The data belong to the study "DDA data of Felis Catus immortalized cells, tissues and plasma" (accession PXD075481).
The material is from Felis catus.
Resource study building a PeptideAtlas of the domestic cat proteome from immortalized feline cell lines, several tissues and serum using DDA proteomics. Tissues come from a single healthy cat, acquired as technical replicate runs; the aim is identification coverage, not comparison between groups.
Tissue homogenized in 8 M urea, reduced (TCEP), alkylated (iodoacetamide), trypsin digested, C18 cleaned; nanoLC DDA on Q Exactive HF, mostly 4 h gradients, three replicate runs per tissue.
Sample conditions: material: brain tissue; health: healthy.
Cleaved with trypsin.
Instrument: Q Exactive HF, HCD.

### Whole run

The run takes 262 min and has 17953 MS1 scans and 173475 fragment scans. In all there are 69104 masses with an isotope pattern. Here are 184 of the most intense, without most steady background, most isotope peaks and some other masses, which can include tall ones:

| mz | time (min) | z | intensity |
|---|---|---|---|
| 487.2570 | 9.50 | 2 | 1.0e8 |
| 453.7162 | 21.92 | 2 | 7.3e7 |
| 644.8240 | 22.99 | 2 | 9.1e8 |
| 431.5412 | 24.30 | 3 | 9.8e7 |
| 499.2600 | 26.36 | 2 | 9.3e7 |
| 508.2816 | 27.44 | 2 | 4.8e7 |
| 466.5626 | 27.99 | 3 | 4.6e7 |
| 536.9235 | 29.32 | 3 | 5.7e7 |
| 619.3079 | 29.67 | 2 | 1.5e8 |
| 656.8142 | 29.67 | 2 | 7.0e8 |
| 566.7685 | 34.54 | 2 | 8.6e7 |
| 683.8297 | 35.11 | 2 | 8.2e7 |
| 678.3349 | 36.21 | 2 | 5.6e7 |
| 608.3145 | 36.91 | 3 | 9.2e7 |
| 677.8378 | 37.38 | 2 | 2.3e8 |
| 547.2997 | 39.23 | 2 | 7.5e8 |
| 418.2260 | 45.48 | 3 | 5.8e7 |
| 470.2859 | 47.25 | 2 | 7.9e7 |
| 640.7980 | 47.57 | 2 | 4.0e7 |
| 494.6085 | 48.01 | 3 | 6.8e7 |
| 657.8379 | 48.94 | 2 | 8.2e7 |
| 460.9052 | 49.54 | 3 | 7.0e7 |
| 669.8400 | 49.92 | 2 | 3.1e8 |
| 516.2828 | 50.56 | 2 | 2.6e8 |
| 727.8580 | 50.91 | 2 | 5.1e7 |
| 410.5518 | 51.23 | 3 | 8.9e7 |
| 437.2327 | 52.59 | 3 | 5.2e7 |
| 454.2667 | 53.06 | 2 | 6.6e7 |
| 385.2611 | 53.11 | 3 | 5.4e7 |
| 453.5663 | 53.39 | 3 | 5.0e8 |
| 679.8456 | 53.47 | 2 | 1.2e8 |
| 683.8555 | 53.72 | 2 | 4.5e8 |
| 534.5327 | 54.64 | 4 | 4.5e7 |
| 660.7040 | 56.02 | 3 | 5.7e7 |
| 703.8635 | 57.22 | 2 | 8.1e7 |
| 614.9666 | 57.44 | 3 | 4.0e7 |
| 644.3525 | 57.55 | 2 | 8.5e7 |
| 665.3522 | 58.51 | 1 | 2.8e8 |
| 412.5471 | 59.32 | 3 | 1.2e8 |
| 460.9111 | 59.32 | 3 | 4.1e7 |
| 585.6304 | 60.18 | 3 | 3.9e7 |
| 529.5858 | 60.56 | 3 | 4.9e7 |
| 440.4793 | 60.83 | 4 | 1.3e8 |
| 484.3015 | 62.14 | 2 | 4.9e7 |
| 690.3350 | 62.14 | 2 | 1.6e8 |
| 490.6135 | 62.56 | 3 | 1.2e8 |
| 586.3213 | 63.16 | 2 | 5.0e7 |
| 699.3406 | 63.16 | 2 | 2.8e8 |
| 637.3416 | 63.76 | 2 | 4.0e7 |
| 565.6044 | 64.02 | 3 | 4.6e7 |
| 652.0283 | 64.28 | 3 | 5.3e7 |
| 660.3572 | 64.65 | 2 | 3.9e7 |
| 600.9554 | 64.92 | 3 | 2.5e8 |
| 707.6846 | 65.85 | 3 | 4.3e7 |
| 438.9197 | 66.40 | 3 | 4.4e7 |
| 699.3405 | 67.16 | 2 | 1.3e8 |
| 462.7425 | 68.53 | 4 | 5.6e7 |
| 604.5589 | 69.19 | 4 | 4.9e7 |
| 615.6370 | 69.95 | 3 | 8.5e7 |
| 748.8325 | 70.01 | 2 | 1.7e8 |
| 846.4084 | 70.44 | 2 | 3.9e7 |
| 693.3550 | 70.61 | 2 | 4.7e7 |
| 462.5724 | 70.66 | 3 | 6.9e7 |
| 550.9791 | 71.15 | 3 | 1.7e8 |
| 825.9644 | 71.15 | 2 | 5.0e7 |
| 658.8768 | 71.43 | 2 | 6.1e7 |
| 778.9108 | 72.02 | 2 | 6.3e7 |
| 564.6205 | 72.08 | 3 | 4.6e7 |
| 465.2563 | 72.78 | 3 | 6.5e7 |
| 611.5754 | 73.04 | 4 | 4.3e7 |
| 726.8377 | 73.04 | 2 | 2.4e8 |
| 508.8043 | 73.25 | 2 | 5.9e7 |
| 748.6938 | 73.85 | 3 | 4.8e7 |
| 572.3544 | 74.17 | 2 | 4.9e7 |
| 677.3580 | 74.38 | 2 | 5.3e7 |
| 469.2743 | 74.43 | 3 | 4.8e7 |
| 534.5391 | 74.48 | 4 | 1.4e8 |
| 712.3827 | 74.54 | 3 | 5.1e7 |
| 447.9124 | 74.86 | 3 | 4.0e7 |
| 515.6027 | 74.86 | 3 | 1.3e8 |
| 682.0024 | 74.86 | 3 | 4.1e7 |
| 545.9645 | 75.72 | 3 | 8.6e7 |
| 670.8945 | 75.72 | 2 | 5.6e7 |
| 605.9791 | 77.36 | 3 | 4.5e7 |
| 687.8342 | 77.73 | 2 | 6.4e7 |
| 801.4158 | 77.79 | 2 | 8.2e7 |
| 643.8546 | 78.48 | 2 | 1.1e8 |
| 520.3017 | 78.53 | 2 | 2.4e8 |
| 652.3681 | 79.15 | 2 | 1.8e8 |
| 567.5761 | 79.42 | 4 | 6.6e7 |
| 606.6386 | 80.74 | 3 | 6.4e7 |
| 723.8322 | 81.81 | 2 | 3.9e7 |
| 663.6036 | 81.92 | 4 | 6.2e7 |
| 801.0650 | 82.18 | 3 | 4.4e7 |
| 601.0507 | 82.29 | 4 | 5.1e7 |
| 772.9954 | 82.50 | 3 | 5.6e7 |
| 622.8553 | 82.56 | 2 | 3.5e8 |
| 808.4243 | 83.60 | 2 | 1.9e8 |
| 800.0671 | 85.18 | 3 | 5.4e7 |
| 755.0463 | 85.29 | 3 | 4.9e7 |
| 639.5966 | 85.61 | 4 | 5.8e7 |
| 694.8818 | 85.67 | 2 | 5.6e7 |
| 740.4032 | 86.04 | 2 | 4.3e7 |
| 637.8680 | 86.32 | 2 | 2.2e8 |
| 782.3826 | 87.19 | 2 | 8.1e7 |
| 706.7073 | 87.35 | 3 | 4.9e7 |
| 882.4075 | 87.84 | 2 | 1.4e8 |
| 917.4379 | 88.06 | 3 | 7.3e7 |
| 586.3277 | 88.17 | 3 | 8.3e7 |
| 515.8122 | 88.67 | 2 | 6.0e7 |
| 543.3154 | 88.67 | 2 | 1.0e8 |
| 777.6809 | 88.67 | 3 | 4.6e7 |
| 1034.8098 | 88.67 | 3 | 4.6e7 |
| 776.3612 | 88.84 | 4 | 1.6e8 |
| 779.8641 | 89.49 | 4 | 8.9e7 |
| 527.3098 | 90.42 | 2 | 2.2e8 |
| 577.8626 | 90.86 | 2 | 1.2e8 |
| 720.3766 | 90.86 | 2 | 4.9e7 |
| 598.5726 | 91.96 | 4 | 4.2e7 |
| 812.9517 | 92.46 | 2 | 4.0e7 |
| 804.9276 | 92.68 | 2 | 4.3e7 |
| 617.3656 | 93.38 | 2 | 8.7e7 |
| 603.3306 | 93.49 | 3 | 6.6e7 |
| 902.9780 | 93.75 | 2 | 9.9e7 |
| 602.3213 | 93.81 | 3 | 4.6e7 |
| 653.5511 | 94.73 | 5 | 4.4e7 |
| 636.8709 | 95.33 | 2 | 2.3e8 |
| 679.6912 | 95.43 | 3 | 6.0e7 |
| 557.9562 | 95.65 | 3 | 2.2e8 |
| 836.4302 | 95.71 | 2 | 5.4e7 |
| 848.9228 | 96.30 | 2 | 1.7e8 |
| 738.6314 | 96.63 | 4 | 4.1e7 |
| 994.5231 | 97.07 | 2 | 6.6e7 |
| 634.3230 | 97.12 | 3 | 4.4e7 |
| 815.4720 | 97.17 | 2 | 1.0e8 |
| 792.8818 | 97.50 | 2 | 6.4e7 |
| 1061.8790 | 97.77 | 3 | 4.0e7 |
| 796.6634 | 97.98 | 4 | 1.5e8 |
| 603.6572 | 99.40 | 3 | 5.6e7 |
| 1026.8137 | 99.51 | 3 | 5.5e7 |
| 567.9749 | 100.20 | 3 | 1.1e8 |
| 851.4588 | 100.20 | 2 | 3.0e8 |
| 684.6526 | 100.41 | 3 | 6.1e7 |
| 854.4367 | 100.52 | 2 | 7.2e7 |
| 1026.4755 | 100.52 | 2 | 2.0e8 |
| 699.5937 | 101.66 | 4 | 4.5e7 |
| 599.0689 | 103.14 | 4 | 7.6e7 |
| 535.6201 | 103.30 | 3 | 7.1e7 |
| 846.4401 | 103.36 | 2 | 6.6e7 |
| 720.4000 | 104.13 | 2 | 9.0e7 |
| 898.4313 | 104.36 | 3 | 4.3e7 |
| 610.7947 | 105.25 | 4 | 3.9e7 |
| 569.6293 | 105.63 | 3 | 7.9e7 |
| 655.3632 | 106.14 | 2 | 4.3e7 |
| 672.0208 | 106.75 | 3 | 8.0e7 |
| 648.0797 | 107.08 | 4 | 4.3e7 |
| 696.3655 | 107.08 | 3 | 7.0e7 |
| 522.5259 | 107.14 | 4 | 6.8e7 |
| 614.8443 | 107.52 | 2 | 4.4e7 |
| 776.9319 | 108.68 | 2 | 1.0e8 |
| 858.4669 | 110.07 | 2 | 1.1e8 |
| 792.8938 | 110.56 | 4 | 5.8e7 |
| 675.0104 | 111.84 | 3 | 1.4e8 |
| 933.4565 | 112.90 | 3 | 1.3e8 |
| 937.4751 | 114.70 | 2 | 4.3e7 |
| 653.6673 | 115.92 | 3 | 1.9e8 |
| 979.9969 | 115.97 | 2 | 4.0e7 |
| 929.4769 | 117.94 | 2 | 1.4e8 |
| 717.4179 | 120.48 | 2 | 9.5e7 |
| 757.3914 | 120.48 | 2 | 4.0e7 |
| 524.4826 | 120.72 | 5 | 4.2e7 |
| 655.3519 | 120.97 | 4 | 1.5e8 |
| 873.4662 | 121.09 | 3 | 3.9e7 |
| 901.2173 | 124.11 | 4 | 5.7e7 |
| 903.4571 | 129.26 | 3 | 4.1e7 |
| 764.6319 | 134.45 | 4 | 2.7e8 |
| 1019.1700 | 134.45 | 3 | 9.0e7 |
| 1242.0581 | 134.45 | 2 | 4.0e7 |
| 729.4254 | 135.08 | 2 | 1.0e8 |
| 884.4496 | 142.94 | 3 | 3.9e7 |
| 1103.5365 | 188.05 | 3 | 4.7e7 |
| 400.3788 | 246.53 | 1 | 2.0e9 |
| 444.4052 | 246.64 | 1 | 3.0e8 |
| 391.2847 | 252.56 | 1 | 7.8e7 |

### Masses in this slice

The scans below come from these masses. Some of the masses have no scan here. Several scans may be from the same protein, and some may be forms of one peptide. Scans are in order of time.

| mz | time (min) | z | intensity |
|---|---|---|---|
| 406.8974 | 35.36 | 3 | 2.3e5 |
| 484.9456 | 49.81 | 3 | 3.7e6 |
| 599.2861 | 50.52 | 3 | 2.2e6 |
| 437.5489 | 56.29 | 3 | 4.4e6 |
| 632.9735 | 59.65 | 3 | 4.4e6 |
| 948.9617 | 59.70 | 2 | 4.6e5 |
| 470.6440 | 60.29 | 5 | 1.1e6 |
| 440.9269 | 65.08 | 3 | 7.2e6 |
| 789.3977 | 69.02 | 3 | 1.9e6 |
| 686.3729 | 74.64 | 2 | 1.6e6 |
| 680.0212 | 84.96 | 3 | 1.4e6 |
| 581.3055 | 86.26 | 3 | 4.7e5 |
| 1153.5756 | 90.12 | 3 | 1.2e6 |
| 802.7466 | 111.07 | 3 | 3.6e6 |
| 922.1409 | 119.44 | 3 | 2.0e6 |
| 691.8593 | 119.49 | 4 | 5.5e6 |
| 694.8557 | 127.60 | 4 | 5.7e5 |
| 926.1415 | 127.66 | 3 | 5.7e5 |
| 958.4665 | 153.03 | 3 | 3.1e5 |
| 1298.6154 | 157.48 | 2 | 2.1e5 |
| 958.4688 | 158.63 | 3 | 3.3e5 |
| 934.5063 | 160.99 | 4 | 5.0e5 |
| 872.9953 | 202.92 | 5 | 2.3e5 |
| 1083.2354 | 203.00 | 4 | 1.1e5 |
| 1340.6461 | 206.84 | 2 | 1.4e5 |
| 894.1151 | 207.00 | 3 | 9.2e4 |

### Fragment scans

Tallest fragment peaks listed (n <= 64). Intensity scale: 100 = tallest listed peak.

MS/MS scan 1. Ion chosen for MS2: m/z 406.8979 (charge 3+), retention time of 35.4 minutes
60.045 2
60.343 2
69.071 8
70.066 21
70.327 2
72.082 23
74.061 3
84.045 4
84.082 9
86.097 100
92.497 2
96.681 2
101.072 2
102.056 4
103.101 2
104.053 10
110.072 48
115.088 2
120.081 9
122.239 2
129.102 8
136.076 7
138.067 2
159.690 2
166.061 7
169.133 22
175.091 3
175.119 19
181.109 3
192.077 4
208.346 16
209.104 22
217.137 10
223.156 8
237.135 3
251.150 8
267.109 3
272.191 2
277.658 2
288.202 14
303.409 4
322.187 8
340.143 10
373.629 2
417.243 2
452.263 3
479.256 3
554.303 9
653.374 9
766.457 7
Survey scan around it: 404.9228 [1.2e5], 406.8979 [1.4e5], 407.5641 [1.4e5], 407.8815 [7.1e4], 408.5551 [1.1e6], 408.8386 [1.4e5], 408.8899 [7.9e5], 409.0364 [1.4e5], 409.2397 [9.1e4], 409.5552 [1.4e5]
Annotation: imm(L/I) = 86.097; imm(H) = 110.072; imm(V) = 72.082; int AH = 209.104; y1 = 175.119; y2 = 288.202; imm(M) = 104.053; a2 = 217.137; int MAH = 340.143; y5 = 653.374; y4 = 554.303; int AHL = 322.187; int HL-CO = 223.156; int HL = 251.150; y6 = 766.457; imm(E-H2O) = 84.045; imm(E) = 102.056; int AH-CO = 181.109; y7(2+) = 452.263; int VH = 237.135; int HE = 267.109; y3 = 417.243; y4(2+) = 277.658
Possible sequences:
1) IMAHLVHELR [secure, 99%]

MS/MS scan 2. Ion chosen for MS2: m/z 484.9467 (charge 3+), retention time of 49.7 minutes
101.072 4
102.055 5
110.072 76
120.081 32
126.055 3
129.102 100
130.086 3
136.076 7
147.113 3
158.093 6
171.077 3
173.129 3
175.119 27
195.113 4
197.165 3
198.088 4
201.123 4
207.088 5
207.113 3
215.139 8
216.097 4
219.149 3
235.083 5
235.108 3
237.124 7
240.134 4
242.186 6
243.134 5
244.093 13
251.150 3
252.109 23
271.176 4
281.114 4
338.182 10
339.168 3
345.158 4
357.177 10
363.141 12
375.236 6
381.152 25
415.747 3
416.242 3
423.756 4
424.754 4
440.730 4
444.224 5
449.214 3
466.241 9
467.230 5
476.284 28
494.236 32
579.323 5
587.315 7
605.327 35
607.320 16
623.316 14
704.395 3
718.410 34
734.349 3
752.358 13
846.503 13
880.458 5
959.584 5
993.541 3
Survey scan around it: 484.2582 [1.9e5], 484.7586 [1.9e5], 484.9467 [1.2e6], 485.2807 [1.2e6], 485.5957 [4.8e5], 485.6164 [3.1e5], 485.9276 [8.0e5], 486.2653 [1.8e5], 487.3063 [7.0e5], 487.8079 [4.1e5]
Annotation: imm(H) = 110.072; y5 = 605.327; y6 = 718.410; b4 = 494.236; y4 = 476.284; y1 = 175.119; b3 = 381.152; b2 = 252.109; b5 = 607.320; int NE = 244.093; y7 = 846.503; b3-H2O = 363.141; int NEI = 357.177; a4 = 466.241; int EI-CO = 215.139; y5-H2O = 587.315; y3 = 375.236; int IK = 242.186; y1-NH3 = 158.093; imm(E) = 102.055; a5 = 579.323; b2-NH3 = 235.083; int EI = 243.134; y8 = 959.584; y2-NH3 = 271.176; int SI = 201.123; b7(2+) = 424.754; y7(2+) = 423.756; b7-H2O(2+) = 415.747; b7-NH3(2+) = 416.242; int NEI-H2O = 339.168; int SI-CO = 173.129
Possible sequences:
1) HNEIIKLETSIR [secure, 99%]
Likely also present: QSFVLKEGVEYR [z=3] - b2 = 216.097; y2 = 338.182; y5 = 623.316; y6 = 752.358; y7 = 880.458; y8 = 993.541

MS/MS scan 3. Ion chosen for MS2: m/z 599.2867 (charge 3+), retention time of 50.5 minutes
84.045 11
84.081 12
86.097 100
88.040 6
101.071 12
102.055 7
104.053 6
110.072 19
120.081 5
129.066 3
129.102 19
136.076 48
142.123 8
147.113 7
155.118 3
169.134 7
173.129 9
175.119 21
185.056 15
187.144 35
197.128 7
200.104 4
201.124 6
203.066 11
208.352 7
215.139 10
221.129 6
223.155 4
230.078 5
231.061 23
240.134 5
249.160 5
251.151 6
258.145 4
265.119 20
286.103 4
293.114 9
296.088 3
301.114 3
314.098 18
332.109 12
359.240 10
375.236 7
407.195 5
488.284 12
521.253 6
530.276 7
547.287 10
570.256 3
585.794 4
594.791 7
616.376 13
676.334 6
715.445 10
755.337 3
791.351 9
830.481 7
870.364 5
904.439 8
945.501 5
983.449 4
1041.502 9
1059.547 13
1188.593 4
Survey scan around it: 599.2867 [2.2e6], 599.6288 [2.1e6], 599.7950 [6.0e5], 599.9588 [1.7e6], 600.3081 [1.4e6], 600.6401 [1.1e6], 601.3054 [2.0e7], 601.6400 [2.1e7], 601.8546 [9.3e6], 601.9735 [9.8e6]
Annotation: imm(L/I) = 86.097; imm(Y) = 136.076; int TI-CO = 187.144; b2 = 231.061; y1 = 175.119; int YE-CO = 265.119; b3-H2O = 314.098; y5 = 616.376; y9 = 1059.547; b3 = 332.109; imm(K-NH3) = 84.081; y4 = 488.284; imm(E-H2O) = 84.045; a2 = 203.066; int TI = 215.139; y3 = 359.240; y6 = 715.445; int YE = 293.114; y9(2+) = 530.276; y10(2+) = 594.791; int TI-H2O = 197.128; imm(E) = 102.055; y7 = 830.481; y11(2+) = 676.334; a1 = 88.040; y8 = 945.501; int ND = 230.078; y10-H2O(2+) = 585.794; y10 = 1188.593
Possible sequences:
1) DDTIYENDDVKEAIR [secure, 99%]
Likely also present: LSGAQADLHIEDGDSIR [z=3] - b2 = 201.124; b3 = 258.145; y3 = 375.236; y5 = 547.287; y7 = 791.351; y8 = 904.439; y9 = 1041.502

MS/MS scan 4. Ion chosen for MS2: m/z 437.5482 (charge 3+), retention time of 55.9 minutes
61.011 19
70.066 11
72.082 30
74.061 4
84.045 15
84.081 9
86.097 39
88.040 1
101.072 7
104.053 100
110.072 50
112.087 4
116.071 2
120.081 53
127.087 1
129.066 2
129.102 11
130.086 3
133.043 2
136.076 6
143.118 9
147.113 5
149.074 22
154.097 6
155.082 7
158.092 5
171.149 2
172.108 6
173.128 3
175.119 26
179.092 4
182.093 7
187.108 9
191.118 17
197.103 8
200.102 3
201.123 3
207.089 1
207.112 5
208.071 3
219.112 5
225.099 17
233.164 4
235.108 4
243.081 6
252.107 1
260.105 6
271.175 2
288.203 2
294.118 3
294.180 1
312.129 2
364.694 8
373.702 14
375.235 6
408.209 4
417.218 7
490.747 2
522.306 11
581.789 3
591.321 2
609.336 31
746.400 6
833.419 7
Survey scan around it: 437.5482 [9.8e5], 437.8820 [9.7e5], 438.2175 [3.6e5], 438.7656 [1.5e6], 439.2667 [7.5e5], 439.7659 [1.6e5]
Annotation: imm(M) = 104.053; imm(F) = 120.081; imm(H) = 110.072; imm(L/I) = 86.097; y5 = 609.336; y1 = 175.119; int AF-CO = 191.118; int SH = 225.099; imm(Q-NH3) = 84.045; y6(2+) = 373.702; y4 = 522.306; int SH-CO = 197.103; y6-H2O(2+) = 364.694; y7(2+) = 417.218; imm(Q) = 101.072; y7 = 833.419; y3 = 375.235; int QA-CO = 172.108; y6 = 746.400; b2 = 260.105; b2-NH3 = 243.081; y1-NH3 = 158.092; int FS-CO = 207.112; int AF = 219.112; int FS = 235.108; y7-H2O(2+) = 408.209; imm(R-NH3) = 112.087; y10-NH3(2+) = 581.789; int SI-CO = 173.128; int SI = 201.123; int QA = 200.102; int SHS-H2O = 294.118; y2-NH3 = 271.175; y5-H2O = 591.321; int SHS = 312.129; y8(2+) = 490.747; y2 = 288.203; int SH-H2O = 207.089
Possible sequences:
1) MQAFSHSFSIR [secure, 99%]

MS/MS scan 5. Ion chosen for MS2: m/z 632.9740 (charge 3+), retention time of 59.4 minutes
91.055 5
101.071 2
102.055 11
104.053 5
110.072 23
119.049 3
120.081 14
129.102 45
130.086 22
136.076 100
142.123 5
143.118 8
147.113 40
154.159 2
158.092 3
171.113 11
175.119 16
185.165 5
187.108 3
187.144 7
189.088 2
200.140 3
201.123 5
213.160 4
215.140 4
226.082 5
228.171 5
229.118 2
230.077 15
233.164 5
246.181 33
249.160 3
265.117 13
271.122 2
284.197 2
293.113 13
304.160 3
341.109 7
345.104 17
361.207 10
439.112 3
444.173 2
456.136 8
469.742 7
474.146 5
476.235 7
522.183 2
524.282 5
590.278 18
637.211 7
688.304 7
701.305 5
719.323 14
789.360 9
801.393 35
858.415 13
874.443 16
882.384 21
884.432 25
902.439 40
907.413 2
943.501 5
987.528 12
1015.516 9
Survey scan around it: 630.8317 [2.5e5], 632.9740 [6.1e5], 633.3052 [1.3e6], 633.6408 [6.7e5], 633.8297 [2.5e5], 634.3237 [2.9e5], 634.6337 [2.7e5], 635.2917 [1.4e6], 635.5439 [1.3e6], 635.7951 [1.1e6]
Annotation: imm(Y) = 136.076; y1-H2O = 129.102; y1 = 147.113; b8 = 902.439; b7 = 801.393; y2 = 246.181; b8-H2O = 884.432; y1-NH3 = 130.086; y7 = 882.384; y5 = 590.278; int NDD = 345.104; a8 = 874.443; int ND = 230.077; y6 = 719.323; int YE-CO = 265.117; int YE = 293.113; a9 = 987.528; b2 = 171.113; imm(E) = 102.055; y3 = 361.207; b9 = 1015.516; a2 = 143.118; int TI-CO = 187.144; y4 = 476.235; int ENDD = 474.146; y6-H2O = 701.305; imm(M) = 104.053; y2-H2O = 228.171; int TI = 215.140; int YEND = 522.183; int NDDV = 444.173; b3 = 284.197
Possible sequences:
1) LGLMRDDTIYENDDVK [secure, 99%]

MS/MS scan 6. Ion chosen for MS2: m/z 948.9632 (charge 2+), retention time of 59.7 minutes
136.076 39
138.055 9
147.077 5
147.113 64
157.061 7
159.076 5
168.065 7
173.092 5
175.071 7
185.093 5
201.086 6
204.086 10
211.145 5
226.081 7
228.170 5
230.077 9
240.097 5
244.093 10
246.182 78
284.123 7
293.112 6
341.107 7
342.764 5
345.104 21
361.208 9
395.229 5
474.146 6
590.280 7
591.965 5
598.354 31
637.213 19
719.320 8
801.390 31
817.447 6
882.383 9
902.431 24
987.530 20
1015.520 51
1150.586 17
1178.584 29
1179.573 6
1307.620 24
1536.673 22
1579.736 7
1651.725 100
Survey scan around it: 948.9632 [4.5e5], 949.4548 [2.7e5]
The same neutral mass as scan 5, at another charge and at about the same time. Recurring here: scan 5's b8, b9, y1, y2, y3, y5, y6 and y7.
Annotation: b14 = 1651.725; y2 = 246.182; y1 = 147.113; b9 = 1015.520; imm(Y) = 136.076; b7 = 801.390; b10 = 1178.584; b8 = 902.431; b11 = 1307.620; int NDD = 345.104; a9 = 987.530; a10 = 1150.586; int EN = 244.093; int ND = 230.077; y7 = 882.383; y3 = 361.208; y6 = 719.320; y5 = 590.280; int EN-H2O = 226.081; int ENDD = 474.146; int YE = 293.112; y2-H2O = 228.170
Possible sequences:
1) LGLMRDDTIYENDDVK [secure, 99%]

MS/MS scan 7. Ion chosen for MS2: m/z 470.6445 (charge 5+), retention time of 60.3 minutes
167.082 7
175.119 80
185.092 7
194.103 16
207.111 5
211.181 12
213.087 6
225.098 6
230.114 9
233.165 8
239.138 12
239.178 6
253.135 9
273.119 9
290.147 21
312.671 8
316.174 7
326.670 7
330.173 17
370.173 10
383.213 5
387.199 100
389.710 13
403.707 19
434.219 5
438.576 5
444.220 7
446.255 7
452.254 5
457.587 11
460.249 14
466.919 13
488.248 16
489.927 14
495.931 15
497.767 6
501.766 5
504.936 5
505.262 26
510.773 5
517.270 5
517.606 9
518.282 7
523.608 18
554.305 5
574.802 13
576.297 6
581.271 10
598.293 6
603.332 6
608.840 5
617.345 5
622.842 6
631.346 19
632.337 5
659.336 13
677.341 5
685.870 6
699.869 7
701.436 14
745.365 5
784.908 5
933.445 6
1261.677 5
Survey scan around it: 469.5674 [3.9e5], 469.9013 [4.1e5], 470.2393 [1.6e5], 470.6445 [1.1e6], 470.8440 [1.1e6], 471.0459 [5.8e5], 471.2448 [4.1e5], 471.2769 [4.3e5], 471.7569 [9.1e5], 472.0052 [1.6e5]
Annotation: y3 = 387.199; y1 = 175.119; y2 = 290.147; b8(2+) = 403.707; b12(2+) = 631.346; b7(2+) = 330.173; y3(2+) = 194.103; y4 = 488.248; b14(3+) = 495.931; b9(2+) = 460.249; b13(3+) = 466.919; b7 = 659.336; b11(2+) = 574.802; y3-NH3 = 370.173; int TQ = 230.114; y2-NH3 = 273.119; int PD-CO = 185.092; b13(2+) = 699.869; int HS = 225.098; y5-H2O = 598.293; int PD = 213.087; y8-H2O = 933.445; b10(2+) = 510.773; b12 = 1261.677; y6-H2O = 745.365; b10-H2O(2+) = 501.766; b15-H2O(2+) = 784.908
Possible sequences:
1) GPGGRPHFLTQLHSTFQTPDR [secure, 99%]

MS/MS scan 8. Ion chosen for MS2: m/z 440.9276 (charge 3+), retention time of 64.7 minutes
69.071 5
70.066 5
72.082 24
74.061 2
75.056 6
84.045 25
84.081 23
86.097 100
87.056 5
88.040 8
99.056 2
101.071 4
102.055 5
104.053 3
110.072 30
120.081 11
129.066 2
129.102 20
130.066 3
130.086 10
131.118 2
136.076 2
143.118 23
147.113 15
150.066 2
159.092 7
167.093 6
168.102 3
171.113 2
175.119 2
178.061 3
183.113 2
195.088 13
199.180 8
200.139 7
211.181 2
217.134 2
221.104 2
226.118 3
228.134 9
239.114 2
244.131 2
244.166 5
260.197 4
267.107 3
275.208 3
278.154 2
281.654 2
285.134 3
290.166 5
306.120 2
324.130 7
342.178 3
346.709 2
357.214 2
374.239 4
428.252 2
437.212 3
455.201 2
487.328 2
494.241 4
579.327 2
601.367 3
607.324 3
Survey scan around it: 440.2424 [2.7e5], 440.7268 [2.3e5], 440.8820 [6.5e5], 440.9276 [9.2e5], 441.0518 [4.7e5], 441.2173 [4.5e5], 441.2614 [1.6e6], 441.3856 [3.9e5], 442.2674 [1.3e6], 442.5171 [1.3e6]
Annotation: imm(L/I) = 86.097; imm(H) = 110.072; imm(E-H2O) = 84.045; imm(K-NH3) = 84.081; a2 = 143.118; y1-H2O = 129.102; y1 = 147.113; int GH = 195.088; y1-NH3 = 130.086; b3 = 228.134; a3 = 200.139; int GHE = 324.130; int GH-CO = 167.093; y4(2+) = 244.166; imm(N) = 87.056; imm(E) = 102.055; y3 = 374.239; b5 = 494.241; y2 = 260.197; int NIN = 342.178; y5 = 601.367; b6 = 607.324; int HE = 267.107; int IGHE = 437.212; b2 = 171.113; y4 = 487.328; int HE-CO = 239.114; y3-NH3 = 357.214; int GHE-H2O = 306.120; b11-NH3(2+) = 579.327; y1(2+) = 74.061
Possible sequences:
1) GIGHEIININLK [secure, 99%]

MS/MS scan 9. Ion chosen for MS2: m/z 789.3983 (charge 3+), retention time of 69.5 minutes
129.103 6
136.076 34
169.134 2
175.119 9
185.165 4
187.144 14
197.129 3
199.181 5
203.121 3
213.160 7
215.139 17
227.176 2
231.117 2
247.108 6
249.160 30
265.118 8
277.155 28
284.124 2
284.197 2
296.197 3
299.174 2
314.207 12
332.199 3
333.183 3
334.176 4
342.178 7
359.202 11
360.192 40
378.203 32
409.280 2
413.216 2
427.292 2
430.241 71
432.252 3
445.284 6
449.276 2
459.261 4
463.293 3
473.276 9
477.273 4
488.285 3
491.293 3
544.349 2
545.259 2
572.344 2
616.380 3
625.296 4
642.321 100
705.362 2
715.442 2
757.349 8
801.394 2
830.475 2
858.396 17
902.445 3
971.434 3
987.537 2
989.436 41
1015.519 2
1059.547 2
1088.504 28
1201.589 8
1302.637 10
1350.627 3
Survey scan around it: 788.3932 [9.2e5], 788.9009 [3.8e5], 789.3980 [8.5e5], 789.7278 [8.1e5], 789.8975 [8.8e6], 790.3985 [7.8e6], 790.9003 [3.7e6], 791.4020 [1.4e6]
Against scan 6, this peptide measures about 469.26 Da heavier. Recurring here: scan 6's b7, b8 and b9. Moved by the same mass: scan 6's y1 to 616.380 (y5 here), y2 to 715.442 (y6 here), y3 to 830.475 (y7 here), y5 to 1059.547 (y9 here).
Annotation: imm(Y) = 136.076; y1 = 175.119; b8 = 902.445; y4 = 488.285; y5 = 616.380; b9 = 1015.519; b7 = 801.394; y9 = 1059.547; b3 = 284.197; y7 = 830.475; y6 = 715.442; a9 = 987.537
Possible sequences:
1) LGLMRDDTIYENDDVKEAIR [probable, 90%]
Likely also present: LYTLVMTDPDAPSR [z=2] - b2 = 277.155; y3 = 359.202; b3 = 378.203; y4 = 430.241; y6 = 642.321; y7 = 757.349; y8 = 858.396; y9 = 989.436; y10 = 1088.504; y11 = 1201.589; y12 = 1302.637

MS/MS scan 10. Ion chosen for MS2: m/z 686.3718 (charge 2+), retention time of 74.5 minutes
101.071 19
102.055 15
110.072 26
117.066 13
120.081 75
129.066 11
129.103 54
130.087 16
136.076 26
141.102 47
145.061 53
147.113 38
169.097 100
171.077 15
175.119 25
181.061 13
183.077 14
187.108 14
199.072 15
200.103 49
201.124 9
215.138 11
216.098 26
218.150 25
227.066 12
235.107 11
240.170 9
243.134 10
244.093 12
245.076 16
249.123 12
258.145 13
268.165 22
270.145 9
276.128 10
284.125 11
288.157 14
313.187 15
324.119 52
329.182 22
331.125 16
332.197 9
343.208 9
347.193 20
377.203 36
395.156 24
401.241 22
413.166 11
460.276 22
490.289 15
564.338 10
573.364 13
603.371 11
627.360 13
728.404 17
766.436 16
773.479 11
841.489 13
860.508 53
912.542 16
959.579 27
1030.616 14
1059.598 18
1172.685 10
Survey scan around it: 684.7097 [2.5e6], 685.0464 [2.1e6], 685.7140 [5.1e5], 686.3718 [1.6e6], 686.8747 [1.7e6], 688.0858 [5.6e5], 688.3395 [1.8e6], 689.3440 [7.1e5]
Annotation: y1-H2O = 129.103; y8 = 860.508; b3-H2O = 324.119; y1 = 147.113; y9 = 959.579; y2 = 218.150; b4-H2O = 395.156; y4 = 460.276; int SSLL = 401.241; int PAV = 268.165; y3-H2O = 329.182; y3 = 347.193; y1-NH3 = 130.087; b2 = 245.076; a1 = 102.055; y10 = 1030.616; int SSL = 288.157; int AVS = 258.145; y5 = 573.364; b2-H2O = 227.066; y7 = 773.479; int DPA = 284.125; b4 = 413.166; y11(2+) = 564.338; int SSL-H2O = 270.145; y2-NH3 = 201.124
Possible sequences:
1) EDPAVSSLLIEAK [secure, 99%]

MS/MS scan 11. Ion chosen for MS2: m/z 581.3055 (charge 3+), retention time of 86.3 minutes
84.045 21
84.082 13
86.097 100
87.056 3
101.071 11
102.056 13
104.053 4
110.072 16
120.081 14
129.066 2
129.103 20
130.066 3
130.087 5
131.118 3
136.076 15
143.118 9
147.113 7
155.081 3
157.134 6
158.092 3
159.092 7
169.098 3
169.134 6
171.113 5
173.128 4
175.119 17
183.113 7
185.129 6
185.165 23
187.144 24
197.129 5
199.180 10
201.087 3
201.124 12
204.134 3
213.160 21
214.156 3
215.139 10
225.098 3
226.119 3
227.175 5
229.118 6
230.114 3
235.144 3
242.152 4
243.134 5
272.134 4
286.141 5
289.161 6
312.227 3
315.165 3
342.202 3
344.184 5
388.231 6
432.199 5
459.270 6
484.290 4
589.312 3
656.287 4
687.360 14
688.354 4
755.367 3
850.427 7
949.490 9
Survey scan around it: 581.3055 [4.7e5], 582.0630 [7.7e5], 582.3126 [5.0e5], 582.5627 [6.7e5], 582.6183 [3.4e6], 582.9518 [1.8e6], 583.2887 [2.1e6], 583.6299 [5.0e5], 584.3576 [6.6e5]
Annotation: imm(L/I) = 86.097; a2 = 187.144; imm(E-H2O) = 84.045; y1 = 175.119; imm(H) = 110.072; imm(F) = 120.081; imm(E) = 102.056; imm(Q) = 101.071; b2 = 215.139; y3 = 432.199; b2-H2O = 197.129; y5 = 656.287; y1-NH3 = 158.092; y6 = 755.367; int QVS = 315.165
Possible sequences:
1) TLLALEAFQVSHPC(cam)R [probable, 90%]

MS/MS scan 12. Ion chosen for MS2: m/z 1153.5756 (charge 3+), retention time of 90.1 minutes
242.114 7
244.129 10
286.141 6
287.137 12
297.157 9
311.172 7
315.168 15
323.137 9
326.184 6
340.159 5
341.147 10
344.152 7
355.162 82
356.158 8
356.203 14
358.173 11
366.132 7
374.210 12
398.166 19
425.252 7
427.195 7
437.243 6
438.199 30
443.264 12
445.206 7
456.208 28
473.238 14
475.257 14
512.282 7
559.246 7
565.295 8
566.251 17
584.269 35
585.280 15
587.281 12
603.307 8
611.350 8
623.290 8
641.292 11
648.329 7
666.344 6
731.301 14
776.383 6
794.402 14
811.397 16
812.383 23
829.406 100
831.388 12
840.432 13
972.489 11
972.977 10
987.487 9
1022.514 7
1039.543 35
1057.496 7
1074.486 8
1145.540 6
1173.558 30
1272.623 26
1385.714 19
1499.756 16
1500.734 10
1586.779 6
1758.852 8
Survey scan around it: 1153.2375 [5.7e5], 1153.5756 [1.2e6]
Annotation: y8 = 829.406; int PEQ = 355.162; y10 = 1039.543; int PEQTQ = 584.269; b13 = 1173.558; int PEQT = 456.208; b14 = 1272.623; y8-NH3 = 812.383; b15 = 1385.714; int PAGGD = 398.166; y8-H2O = 811.397; b16 = 1499.756; b4 = 315.168; y5 = 475.257; b10 = 840.432; y4 = 374.210; b5 = 443.264; b13(2+) = 587.281; int TAN = 287.137; b21(2+) = 972.489; int PEQTQG = 641.292; int QTQ = 358.173; b4-H2O = 297.157; b11 = 987.487; int PLPEQ = 565.295; y6 = 603.307; b19 = 1758.852; b7 = 611.350; y10-NH3 = 1022.514; b5-H2O = 425.252; b25(2+) = 1145.540; int EPLP = 437.243; int PLPEQT = 666.344; int GEV = 286.141; b17 = 1586.779
Possible sequences:
1) VGGTKPAGGDFGEVLNSTANASATSEPLPEQTQGGL isolated at M+1 [probable, 90%]
2) VGGTKPAGGDFGEVLNSTAN(deam)ASATSEPLPEQTQGGL [outside chance, 5%]

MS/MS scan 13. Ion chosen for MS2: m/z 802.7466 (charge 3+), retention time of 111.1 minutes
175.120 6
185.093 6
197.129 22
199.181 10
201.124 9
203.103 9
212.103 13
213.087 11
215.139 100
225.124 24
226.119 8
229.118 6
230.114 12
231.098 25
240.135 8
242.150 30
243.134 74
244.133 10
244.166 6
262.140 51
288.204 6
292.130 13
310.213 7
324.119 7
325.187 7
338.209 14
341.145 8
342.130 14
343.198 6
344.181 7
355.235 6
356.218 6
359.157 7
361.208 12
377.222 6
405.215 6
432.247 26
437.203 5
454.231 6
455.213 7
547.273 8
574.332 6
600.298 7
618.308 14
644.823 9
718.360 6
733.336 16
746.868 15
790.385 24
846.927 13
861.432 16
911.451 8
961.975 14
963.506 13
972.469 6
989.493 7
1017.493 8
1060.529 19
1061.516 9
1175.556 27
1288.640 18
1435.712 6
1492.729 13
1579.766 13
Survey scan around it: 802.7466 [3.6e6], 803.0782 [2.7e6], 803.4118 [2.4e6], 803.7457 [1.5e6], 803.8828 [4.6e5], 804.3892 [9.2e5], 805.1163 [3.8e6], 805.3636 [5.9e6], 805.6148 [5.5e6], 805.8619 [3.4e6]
Annotation: a2 = 215.139; b2 = 243.134; y2 = 262.140; int LQ = 242.150; y11 = 1175.556; y4 = 432.247; int TE = 231.098; y15(2+) = 790.385; b2-H2O = 225.124; y10 = 1060.529; y12 = 1288.640; y7 = 733.336; y8 = 861.432; y14(2+) = 746.868; y18(2+) = 961.975; b3-H2O = 338.209; y6 = 618.308; y15 = 1579.766; int SGF = 292.130; y16(2+) = 846.927; int QT-H2O = 212.103; y14 = 1492.729; int QT = 230.114; y3 = 361.208; int TE-H2O = 213.087; int TE-CO = 203.103; int LS = 201.124; y12(2+) = 644.823; y5 = 547.273; y19-NH3(2+) = 1017.493; y17(2+) = 911.451; int QTE-H2O = 341.145; y9 = 989.493; int QTE = 359.157; y3-NH3 = 344.181; y6-H2O = 600.298; y3-H2O = 343.198; y13(2+) = 718.360; b3 = 356.218; y13 = 1435.712; int LSGF = 405.215; y9-NH3 = 972.469; int LD = 229.118; int LLQ = 355.235
Possible sequences:
1) ELLQTELSGFLDAQKDADAVDK [secure, 99%]

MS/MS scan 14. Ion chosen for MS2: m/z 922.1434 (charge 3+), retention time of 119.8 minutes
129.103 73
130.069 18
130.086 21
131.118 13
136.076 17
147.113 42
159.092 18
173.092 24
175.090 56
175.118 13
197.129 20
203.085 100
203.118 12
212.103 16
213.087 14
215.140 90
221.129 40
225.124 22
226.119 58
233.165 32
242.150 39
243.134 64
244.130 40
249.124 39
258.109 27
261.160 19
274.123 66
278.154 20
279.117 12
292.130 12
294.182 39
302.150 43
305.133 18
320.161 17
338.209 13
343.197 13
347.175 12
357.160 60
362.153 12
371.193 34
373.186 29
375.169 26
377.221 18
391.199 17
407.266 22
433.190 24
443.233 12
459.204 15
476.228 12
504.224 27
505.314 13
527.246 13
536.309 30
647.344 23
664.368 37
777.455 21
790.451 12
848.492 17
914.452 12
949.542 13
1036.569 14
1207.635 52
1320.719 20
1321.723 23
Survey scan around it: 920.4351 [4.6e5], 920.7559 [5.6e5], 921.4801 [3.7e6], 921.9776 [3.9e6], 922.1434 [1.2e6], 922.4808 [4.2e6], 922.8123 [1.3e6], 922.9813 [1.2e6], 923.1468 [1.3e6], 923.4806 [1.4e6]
Annotation: a2 = 215.140; y1-H2O = 129.103; b2 = 243.134; y1 = 147.113; b2-H2O = 225.124; y1-NH3 = 130.086; y2 = 278.154; y3 = 377.221; y4 = 505.314; b3-H2O = 338.209; y7 = 790.451
Possible sequences:
1) ELLQTELSGFLDAQKDADAVDKVMK [probable, 90%]

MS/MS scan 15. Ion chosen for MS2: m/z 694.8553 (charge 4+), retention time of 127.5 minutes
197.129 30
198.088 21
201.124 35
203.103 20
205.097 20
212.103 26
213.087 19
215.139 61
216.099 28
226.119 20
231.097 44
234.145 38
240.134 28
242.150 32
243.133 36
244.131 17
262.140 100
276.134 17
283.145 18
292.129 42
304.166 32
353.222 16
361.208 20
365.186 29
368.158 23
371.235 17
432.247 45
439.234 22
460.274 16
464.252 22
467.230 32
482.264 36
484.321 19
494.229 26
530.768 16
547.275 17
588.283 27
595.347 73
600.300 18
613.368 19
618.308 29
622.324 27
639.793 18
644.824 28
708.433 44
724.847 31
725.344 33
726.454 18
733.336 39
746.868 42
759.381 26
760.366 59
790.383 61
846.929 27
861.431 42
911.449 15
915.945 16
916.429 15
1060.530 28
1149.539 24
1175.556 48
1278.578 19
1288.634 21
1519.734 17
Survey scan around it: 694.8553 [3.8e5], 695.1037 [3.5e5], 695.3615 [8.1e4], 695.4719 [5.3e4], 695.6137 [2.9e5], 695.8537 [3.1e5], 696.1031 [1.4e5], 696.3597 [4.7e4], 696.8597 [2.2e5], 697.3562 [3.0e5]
Compared with scan 13, the neutral mass is about 370.17 Da heavier. The peaks in common include scan 13's y10, y11, y12, y12(2+), y14(2+), y15(2+), y16(2+) and y17(2+).
Annotation: y2 = 262.140; b5-H2O = 595.347; y15(2+) = 790.383; a2 = 215.139; y11 = 1175.556; y4 = 432.247; b6-H2O = 708.433; int TE = 231.097; int SGF = 292.129; y8 = 861.431; y14(2+) = 746.868; y7 = 733.336; b4-H2O = 482.264; b2 = 243.133; int LS = 201.124; int LQ = 242.150; y6 = 618.308; y10 = 1060.530; y12(2+) = 644.824; y16(2+) = 846.929; y11(2+) = 588.283; y12 = 1288.634; int TE-CO = 203.103; int GF = 205.097; y3 = 361.208; int TE-H2O = 213.087; y6-H2O = 600.300; y5 = 547.275; y2-H2O = 244.131; y10(2+) = 530.768; b3-H2O = 353.222; y17(2+) = 911.449
Possible sequences:
1) ELKELLQTELSGFLDAQKDADAVDK [secure, 99%]

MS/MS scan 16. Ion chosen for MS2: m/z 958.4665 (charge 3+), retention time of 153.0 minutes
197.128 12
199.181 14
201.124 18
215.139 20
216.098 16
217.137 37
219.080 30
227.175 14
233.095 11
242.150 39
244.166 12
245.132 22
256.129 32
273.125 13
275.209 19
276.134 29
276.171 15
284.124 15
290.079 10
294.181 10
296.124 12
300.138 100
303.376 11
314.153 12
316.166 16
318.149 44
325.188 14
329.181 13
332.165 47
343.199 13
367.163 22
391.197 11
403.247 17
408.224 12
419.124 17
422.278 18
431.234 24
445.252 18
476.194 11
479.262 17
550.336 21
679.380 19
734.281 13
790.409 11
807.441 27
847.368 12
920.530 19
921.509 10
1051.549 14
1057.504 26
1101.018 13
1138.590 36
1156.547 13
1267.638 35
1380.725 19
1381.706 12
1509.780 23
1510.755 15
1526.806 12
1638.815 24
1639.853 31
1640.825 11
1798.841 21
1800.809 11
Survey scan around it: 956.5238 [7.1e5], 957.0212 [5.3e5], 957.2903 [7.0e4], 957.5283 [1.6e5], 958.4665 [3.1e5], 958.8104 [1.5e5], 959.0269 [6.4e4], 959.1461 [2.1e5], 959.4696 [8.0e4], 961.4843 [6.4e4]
Annotation: b3-H2O = 300.138; int SMI = 332.165; b3 = 318.149; int LQ = 242.150; int MI-CO = 217.137; y9 = 1138.590; y10 = 1267.638; int SPA = 256.129; int SM = 219.080; int QF = 276.134; y6 = 807.441; y17(2+) = 1057.504; y13 = 1638.815; b4 = 431.234; y12 = 1509.780; int MI = 245.132; y14 = 1798.841; y4 = 550.336; y11 = 1380.725; y5 = 679.380; y7 = 920.530; y2 = 275.209; y3 = 422.278; int SMIL = 445.252; int C(cam)EE = 419.124; int PAF = 316.166; int QS = 216.098; int FK = 276.171; int IL = 227.175; int IL-CO = 199.181; int PAFC(cam)EE = 734.281; int LQS = 329.181; y19-NH3(2+) = 1156.547; y18(2+) = 1101.018; int SMI-H2O = 314.153; y6-NH3 = 790.409; int C(cam)E = 290.079
Possible sequences:
1) VSMILQSPAFC(cam)EELESMIQEQFKK isolated at M+1 [probable, 90%]

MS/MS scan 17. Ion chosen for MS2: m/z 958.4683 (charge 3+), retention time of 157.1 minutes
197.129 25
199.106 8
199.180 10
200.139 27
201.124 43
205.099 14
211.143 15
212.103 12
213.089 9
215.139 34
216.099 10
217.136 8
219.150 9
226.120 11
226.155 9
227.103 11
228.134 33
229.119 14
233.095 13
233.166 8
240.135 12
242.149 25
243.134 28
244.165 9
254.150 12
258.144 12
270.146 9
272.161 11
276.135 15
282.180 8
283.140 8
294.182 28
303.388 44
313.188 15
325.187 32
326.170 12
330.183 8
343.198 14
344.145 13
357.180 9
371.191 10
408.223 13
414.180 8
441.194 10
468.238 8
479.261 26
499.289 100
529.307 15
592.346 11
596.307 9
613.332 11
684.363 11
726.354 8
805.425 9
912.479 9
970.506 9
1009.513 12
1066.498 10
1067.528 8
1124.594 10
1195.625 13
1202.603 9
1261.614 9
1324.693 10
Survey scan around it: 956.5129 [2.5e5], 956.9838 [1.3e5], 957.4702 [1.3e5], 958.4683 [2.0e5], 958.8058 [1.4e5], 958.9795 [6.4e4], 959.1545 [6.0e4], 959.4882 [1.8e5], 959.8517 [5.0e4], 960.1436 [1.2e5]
Annotation: b4-H2O = 325.187; y2 = 294.182; y4 = 479.261; b3 = 242.149; b4 = 343.198; y3 = 408.223; y4(2+) = 240.135; y5 = 592.346; y12 = 1324.693; y10 = 1124.594
Possible sequences:
1) AGLTMTDIDAFEFHEAFSGQILANFK [probable, 90%]

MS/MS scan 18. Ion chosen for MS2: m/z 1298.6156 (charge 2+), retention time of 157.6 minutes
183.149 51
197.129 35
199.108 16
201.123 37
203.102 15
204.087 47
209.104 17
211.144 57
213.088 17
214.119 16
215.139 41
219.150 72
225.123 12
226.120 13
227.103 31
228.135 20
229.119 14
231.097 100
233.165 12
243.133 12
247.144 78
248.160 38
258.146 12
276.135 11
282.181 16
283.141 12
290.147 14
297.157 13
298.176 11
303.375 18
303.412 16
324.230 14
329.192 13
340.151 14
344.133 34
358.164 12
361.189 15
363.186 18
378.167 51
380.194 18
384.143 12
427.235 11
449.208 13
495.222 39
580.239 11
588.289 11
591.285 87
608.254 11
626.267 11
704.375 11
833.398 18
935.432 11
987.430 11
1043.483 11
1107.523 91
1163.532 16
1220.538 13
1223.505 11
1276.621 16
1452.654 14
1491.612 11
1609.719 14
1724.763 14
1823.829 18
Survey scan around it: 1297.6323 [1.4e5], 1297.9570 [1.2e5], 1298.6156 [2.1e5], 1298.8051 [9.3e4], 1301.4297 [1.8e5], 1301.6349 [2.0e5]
Annotation: a2 = 215.139; b4 = 495.222; y16 = 1823.829; b3 = 380.194; y10 = 1163.532; y11 = 1276.621; y14 = 1609.719; y2 = 290.147; y15 = 1724.763; b2-H2O = 225.123; b2 = 243.133; y8 = 935.432; b5-H2O = 608.254; b8 = 987.430; b5 = 626.267
Possible sequences:
1) ELHDMFVDMAMLVESQGEMIDR [probable, 90%]

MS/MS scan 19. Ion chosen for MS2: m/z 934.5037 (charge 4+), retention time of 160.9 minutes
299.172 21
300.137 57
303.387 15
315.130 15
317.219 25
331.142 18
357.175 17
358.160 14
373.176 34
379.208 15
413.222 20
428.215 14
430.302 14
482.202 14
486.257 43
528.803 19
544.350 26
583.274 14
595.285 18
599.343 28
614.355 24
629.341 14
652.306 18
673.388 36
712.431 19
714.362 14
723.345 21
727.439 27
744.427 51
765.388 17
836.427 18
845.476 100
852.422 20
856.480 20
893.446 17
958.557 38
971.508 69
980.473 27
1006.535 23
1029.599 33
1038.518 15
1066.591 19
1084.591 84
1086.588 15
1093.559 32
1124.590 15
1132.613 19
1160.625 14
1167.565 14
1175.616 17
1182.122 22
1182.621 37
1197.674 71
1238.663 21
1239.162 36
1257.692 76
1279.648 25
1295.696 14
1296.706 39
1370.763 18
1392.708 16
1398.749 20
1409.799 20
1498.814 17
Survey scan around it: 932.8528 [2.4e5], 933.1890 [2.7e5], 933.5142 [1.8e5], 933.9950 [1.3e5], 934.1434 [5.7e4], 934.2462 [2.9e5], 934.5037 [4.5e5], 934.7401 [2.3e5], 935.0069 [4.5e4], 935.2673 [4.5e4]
Annotation: y8 = 845.476; b10 = 1084.591; y12 = 1257.692; b11 = 1197.674; b9 = 971.508; int PMA = 300.137; y7 = 744.427; b5 = 486.257; y9 = 958.557; b21(2+)+i = 1182.621; b22(2+)+i = 1239.162; y6 = 673.388; b4 = 373.176; y10 = 1029.599; b11(2+) = 599.343; b7 = 727.439; y5 = 544.350; y3 = 317.219; b6 = 614.355; b21(2+) = 1182.122; int NLA = 299.172; b22(2+) = 1238.663; b8 = 856.480; int LPMA = 413.222; b10-H2O = 1066.591; int WSG = 331.142; y13 = 1370.763; int ENL = 357.175; y22(2+) = 1175.616; y14 = 1498.814; int AEN = 315.130; int QHI = 379.208; int TDQH = 482.202; y11 = 1160.625; y4 = 430.302; int AENL = 428.215; int LED = 358.160; y12(2+) = 629.341
Possible sequences:
1) LGSDLKLEDILWSGLTDQHIQLPMAITAENLAVK isolated at M+2 [probable, 90%]
2) LGSDLKLEDILWSGLTDQ(deam)HIQLPMAITAENLAVK isolated at M+1 [outside chance, 10%]

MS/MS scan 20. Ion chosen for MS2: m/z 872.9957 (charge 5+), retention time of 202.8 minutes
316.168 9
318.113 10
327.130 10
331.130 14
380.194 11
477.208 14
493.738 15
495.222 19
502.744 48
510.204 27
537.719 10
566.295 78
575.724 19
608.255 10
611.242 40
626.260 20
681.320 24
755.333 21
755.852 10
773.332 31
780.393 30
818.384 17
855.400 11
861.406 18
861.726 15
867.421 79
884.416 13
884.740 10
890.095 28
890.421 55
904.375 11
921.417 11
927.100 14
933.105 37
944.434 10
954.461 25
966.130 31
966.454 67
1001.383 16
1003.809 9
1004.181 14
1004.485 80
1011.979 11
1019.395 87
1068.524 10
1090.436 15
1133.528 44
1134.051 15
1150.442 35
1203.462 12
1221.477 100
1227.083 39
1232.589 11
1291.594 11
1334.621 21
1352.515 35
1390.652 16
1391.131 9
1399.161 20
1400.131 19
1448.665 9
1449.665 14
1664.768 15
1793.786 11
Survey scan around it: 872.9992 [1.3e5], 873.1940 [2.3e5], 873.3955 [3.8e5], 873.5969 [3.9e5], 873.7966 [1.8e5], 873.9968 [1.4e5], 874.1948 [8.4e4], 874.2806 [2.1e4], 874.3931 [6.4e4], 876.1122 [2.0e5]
Annotation: nothing assigned
Possible sequences: unknown

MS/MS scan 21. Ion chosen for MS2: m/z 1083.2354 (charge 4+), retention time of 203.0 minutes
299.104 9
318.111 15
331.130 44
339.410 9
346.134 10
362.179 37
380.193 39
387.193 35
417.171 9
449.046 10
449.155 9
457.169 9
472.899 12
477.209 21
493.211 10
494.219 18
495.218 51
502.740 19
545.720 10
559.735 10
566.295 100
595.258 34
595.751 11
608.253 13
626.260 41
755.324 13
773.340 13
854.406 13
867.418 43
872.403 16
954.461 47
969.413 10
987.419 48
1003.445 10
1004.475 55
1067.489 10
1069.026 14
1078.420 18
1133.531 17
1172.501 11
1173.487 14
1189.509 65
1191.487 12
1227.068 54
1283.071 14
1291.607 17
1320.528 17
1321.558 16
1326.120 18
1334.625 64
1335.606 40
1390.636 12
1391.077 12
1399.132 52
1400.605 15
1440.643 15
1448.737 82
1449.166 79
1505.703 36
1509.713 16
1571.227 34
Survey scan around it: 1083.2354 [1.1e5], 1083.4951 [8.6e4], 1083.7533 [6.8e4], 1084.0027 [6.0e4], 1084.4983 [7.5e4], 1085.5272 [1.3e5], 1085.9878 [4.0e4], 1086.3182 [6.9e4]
Annotation: y4 = 566.295; y24(2+) = 1449.166; b10 = 1189.509; y8 = 1004.475; y20(2+) = 1227.068; b4 = 495.218; b8 = 987.419; y15(2+) = 954.461; y7 = 867.418; b5 = 626.260; b3 = 380.193; b3-H2O = 362.179; y25(2+) = 1505.703; b10(2+) = 595.258; y26(2+) = 1571.227; b4-H2O = 477.209; y8(2+) = 502.740; y22-H2O(2+) = 1326.120; b8(2+) = 494.219; y9 = 1133.531; b11 = 1320.528; y21(2+) = 1291.607; b7 = 872.403; y12 = 1509.713; y24-NH3(2+) = 1440.643; int DMA = 318.111; y21-NH3(2+) = 1283.071; b5-H2O = 608.253; b6 = 773.340; b6-H2O = 755.324; y23-H2O(2+) = 1390.636; int DMFV = 493.211; b8-H2O = 969.413; b9(2+) = 559.735; int DMAM = 449.155
Possible sequences:
1) ELHDMFVDMAMLVESQ(deam)GEMIDRIEYNVEHSVDYVER [uncertain, 45%]
2) ELHDMFVDMAMLVESQGEMIDRIEYNVEHSVDYVER isolated at M+1 [outside chance, 20%]

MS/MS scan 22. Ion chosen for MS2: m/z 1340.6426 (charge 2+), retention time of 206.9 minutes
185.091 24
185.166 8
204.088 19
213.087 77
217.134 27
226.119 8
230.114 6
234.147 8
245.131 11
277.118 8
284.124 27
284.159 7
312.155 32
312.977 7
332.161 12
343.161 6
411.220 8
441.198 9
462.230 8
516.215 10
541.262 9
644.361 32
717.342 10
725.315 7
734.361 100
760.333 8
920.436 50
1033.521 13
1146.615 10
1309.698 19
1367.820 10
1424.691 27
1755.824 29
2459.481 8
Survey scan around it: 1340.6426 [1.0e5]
Annotation: y5 = 734.361; y6 = 920.436; y13 = 1755.824; int MI-CO = 217.134; y10 = 1424.691; b2-H2O = 185.091; y9 = 1309.698; y7 = 1033.521; b3-H2O = 332.161; int MI = 245.131; y5-NH3 = 717.342; y8 = 1146.615; int FE = 277.118; b7 = 725.315
Possible sequences:
1) TTFFGGNSLSMIDYLIWPWFER [probable, 90%]

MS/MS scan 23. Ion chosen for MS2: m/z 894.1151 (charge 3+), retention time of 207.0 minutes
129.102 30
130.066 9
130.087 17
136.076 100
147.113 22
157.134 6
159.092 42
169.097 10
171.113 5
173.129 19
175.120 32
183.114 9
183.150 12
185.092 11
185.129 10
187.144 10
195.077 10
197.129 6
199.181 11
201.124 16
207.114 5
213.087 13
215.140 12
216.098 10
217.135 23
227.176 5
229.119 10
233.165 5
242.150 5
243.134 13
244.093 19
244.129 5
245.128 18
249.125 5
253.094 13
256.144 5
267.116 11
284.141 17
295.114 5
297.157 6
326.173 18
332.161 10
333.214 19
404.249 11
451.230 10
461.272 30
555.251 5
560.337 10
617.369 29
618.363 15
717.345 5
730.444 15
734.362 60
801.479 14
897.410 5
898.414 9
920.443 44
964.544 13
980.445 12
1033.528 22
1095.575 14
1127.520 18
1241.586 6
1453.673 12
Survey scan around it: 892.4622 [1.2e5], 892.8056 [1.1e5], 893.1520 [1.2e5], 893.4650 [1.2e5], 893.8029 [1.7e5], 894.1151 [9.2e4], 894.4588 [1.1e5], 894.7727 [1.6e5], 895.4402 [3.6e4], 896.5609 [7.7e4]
The same neutral mass as scan 22, at another charge and at about the same time. Shared peaks include that scan's y5, y6 and y7.
Annotation: imm(Y) = 136.076; y5 = 734.362; y6 = 920.443; imm(W) = 159.092; y1 = 175.120; y7 = 1033.528; b2-H2O = 185.092; b3-H2O = 332.161; y3 = 451.230
Possible sequences:
1) TTFFGGNSLSMIDYLIWPWFER [uncertain, 60%]

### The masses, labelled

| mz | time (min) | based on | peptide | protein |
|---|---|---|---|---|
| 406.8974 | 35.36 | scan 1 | IMAHLVHELR | ACAA2 |
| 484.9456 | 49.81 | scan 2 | HNEIIKLETSIR | STX1B |
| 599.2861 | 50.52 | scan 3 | DDTIYENDDVKEAIR | UQCRB |
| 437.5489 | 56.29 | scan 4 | MQAFSHSFSIR | TPD52 |
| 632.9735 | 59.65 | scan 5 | LGLMRDDTIYENDDVK | UQCRB |
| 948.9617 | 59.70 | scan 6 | LGLMRDDTIYENDDVK | UQCRB |
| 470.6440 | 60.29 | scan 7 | GPGGRPHFLTQLHSTFQTPDR | PRKCG |
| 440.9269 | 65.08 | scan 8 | GIGHEIININLK | GSTO1 |
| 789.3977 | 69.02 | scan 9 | LGLMRDDTIYENDDVKEAIR | UQCRB |
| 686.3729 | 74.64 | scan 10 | EDPAVSSLLIEAK | GSTO1 |
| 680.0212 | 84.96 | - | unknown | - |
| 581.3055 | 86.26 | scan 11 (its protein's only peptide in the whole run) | TLLALEAFQVSHPC(cam)R | GSTZ1 (rests on one peptide) |
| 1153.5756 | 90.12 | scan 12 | VGGTKPAGGDFGEVLNSTANASATSEPLPEQTQGGL isolated at M+1 | TPD52 |
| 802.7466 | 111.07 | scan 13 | ELLQTELSGFLDAQKDADAVDK | S100A1 |
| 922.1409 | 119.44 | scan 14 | ELLQTELSGFLDAQKDADAVDKVMK | S100A1 |
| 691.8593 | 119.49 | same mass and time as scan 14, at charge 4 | ELLQTELSGFLDAQKDADAVDKVMK | S100A1 |
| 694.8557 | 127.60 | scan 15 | ELKELLQTELSGFLDAQKDADAVDK | S100A1 |
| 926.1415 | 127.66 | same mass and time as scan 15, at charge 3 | ELKELLQTELSGFLDAQKDADAVDK | S100A1 |
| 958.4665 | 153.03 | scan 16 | VSMILQSPAFC(cam)EELESMIQEQFKK isolated at M+1 | ADD1 |
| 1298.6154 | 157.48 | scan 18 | ELHDMFVDMAMLVESQGEMIDR | STX1B |
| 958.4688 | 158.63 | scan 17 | AGLTMTDIDAFEFHEAFSGQILANFK | HADHB |
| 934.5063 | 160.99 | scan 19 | LGSDLKLEDILWSGLTDQHIQLPMAITAENLAVK isolated at M+2 | ACAA2 |
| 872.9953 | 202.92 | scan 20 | unknown | - |
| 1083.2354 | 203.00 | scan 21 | ELHDMFVDMAMLVESQ(deam)GEMIDRIEYNVEHSVDYVER (only a guess) | STX1B, if the peptide is right |
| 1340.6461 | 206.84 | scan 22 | TTFFGGNSLSMIDYLIWPWFER | GSTO1 |
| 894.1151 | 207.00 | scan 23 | TTFFGGNSLSMIDYLIWPWFER (uncertain) | GSTO1, if the peptide is right |

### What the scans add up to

- Scans 1 and 19: 2 peptides of Acetyl-CoA acyltransferase 2 (ACAA2, A0ABI7Y556). These scans cover residues 138-171 and 361-370 of its 397 residues.
- Scans 2 and 18: 2 peptides of Syntaxin-1B (STX1B, A0ABI7XJ26). These scans cover residues 198-231 of its 288 residues. Scan 21 may belong here too.
- Scans 3, 5, 6 and 9: 3 peptides of Cytochrome b-c1 complex subunit 7 (UQCRB, A0ABI7YQP3). These scans cover residues 30-49 of its 137 residues.
- Scans 4 and 12: 2 peptides of Tumor protein D52 (TPD52, A0ABI7W8N9). These scans cover residues 262-272 and 303-338 of its 338 residues.
- Scans 8, 10 and 22: 3 peptides of Glutathione-dependent dehydroascorbate reductase (GSTO1, A0ABI7VZB1). These scans cover residues 121-132, 237-258 and 283-295 of its 316 residues. Scan 23 may belong here too.
- Scans 13, 14 and 15: 3 peptides of Protein S100-A1 (S100A1, A0ABI7WT76). These scans cover residues 193-220 of its 254 residues.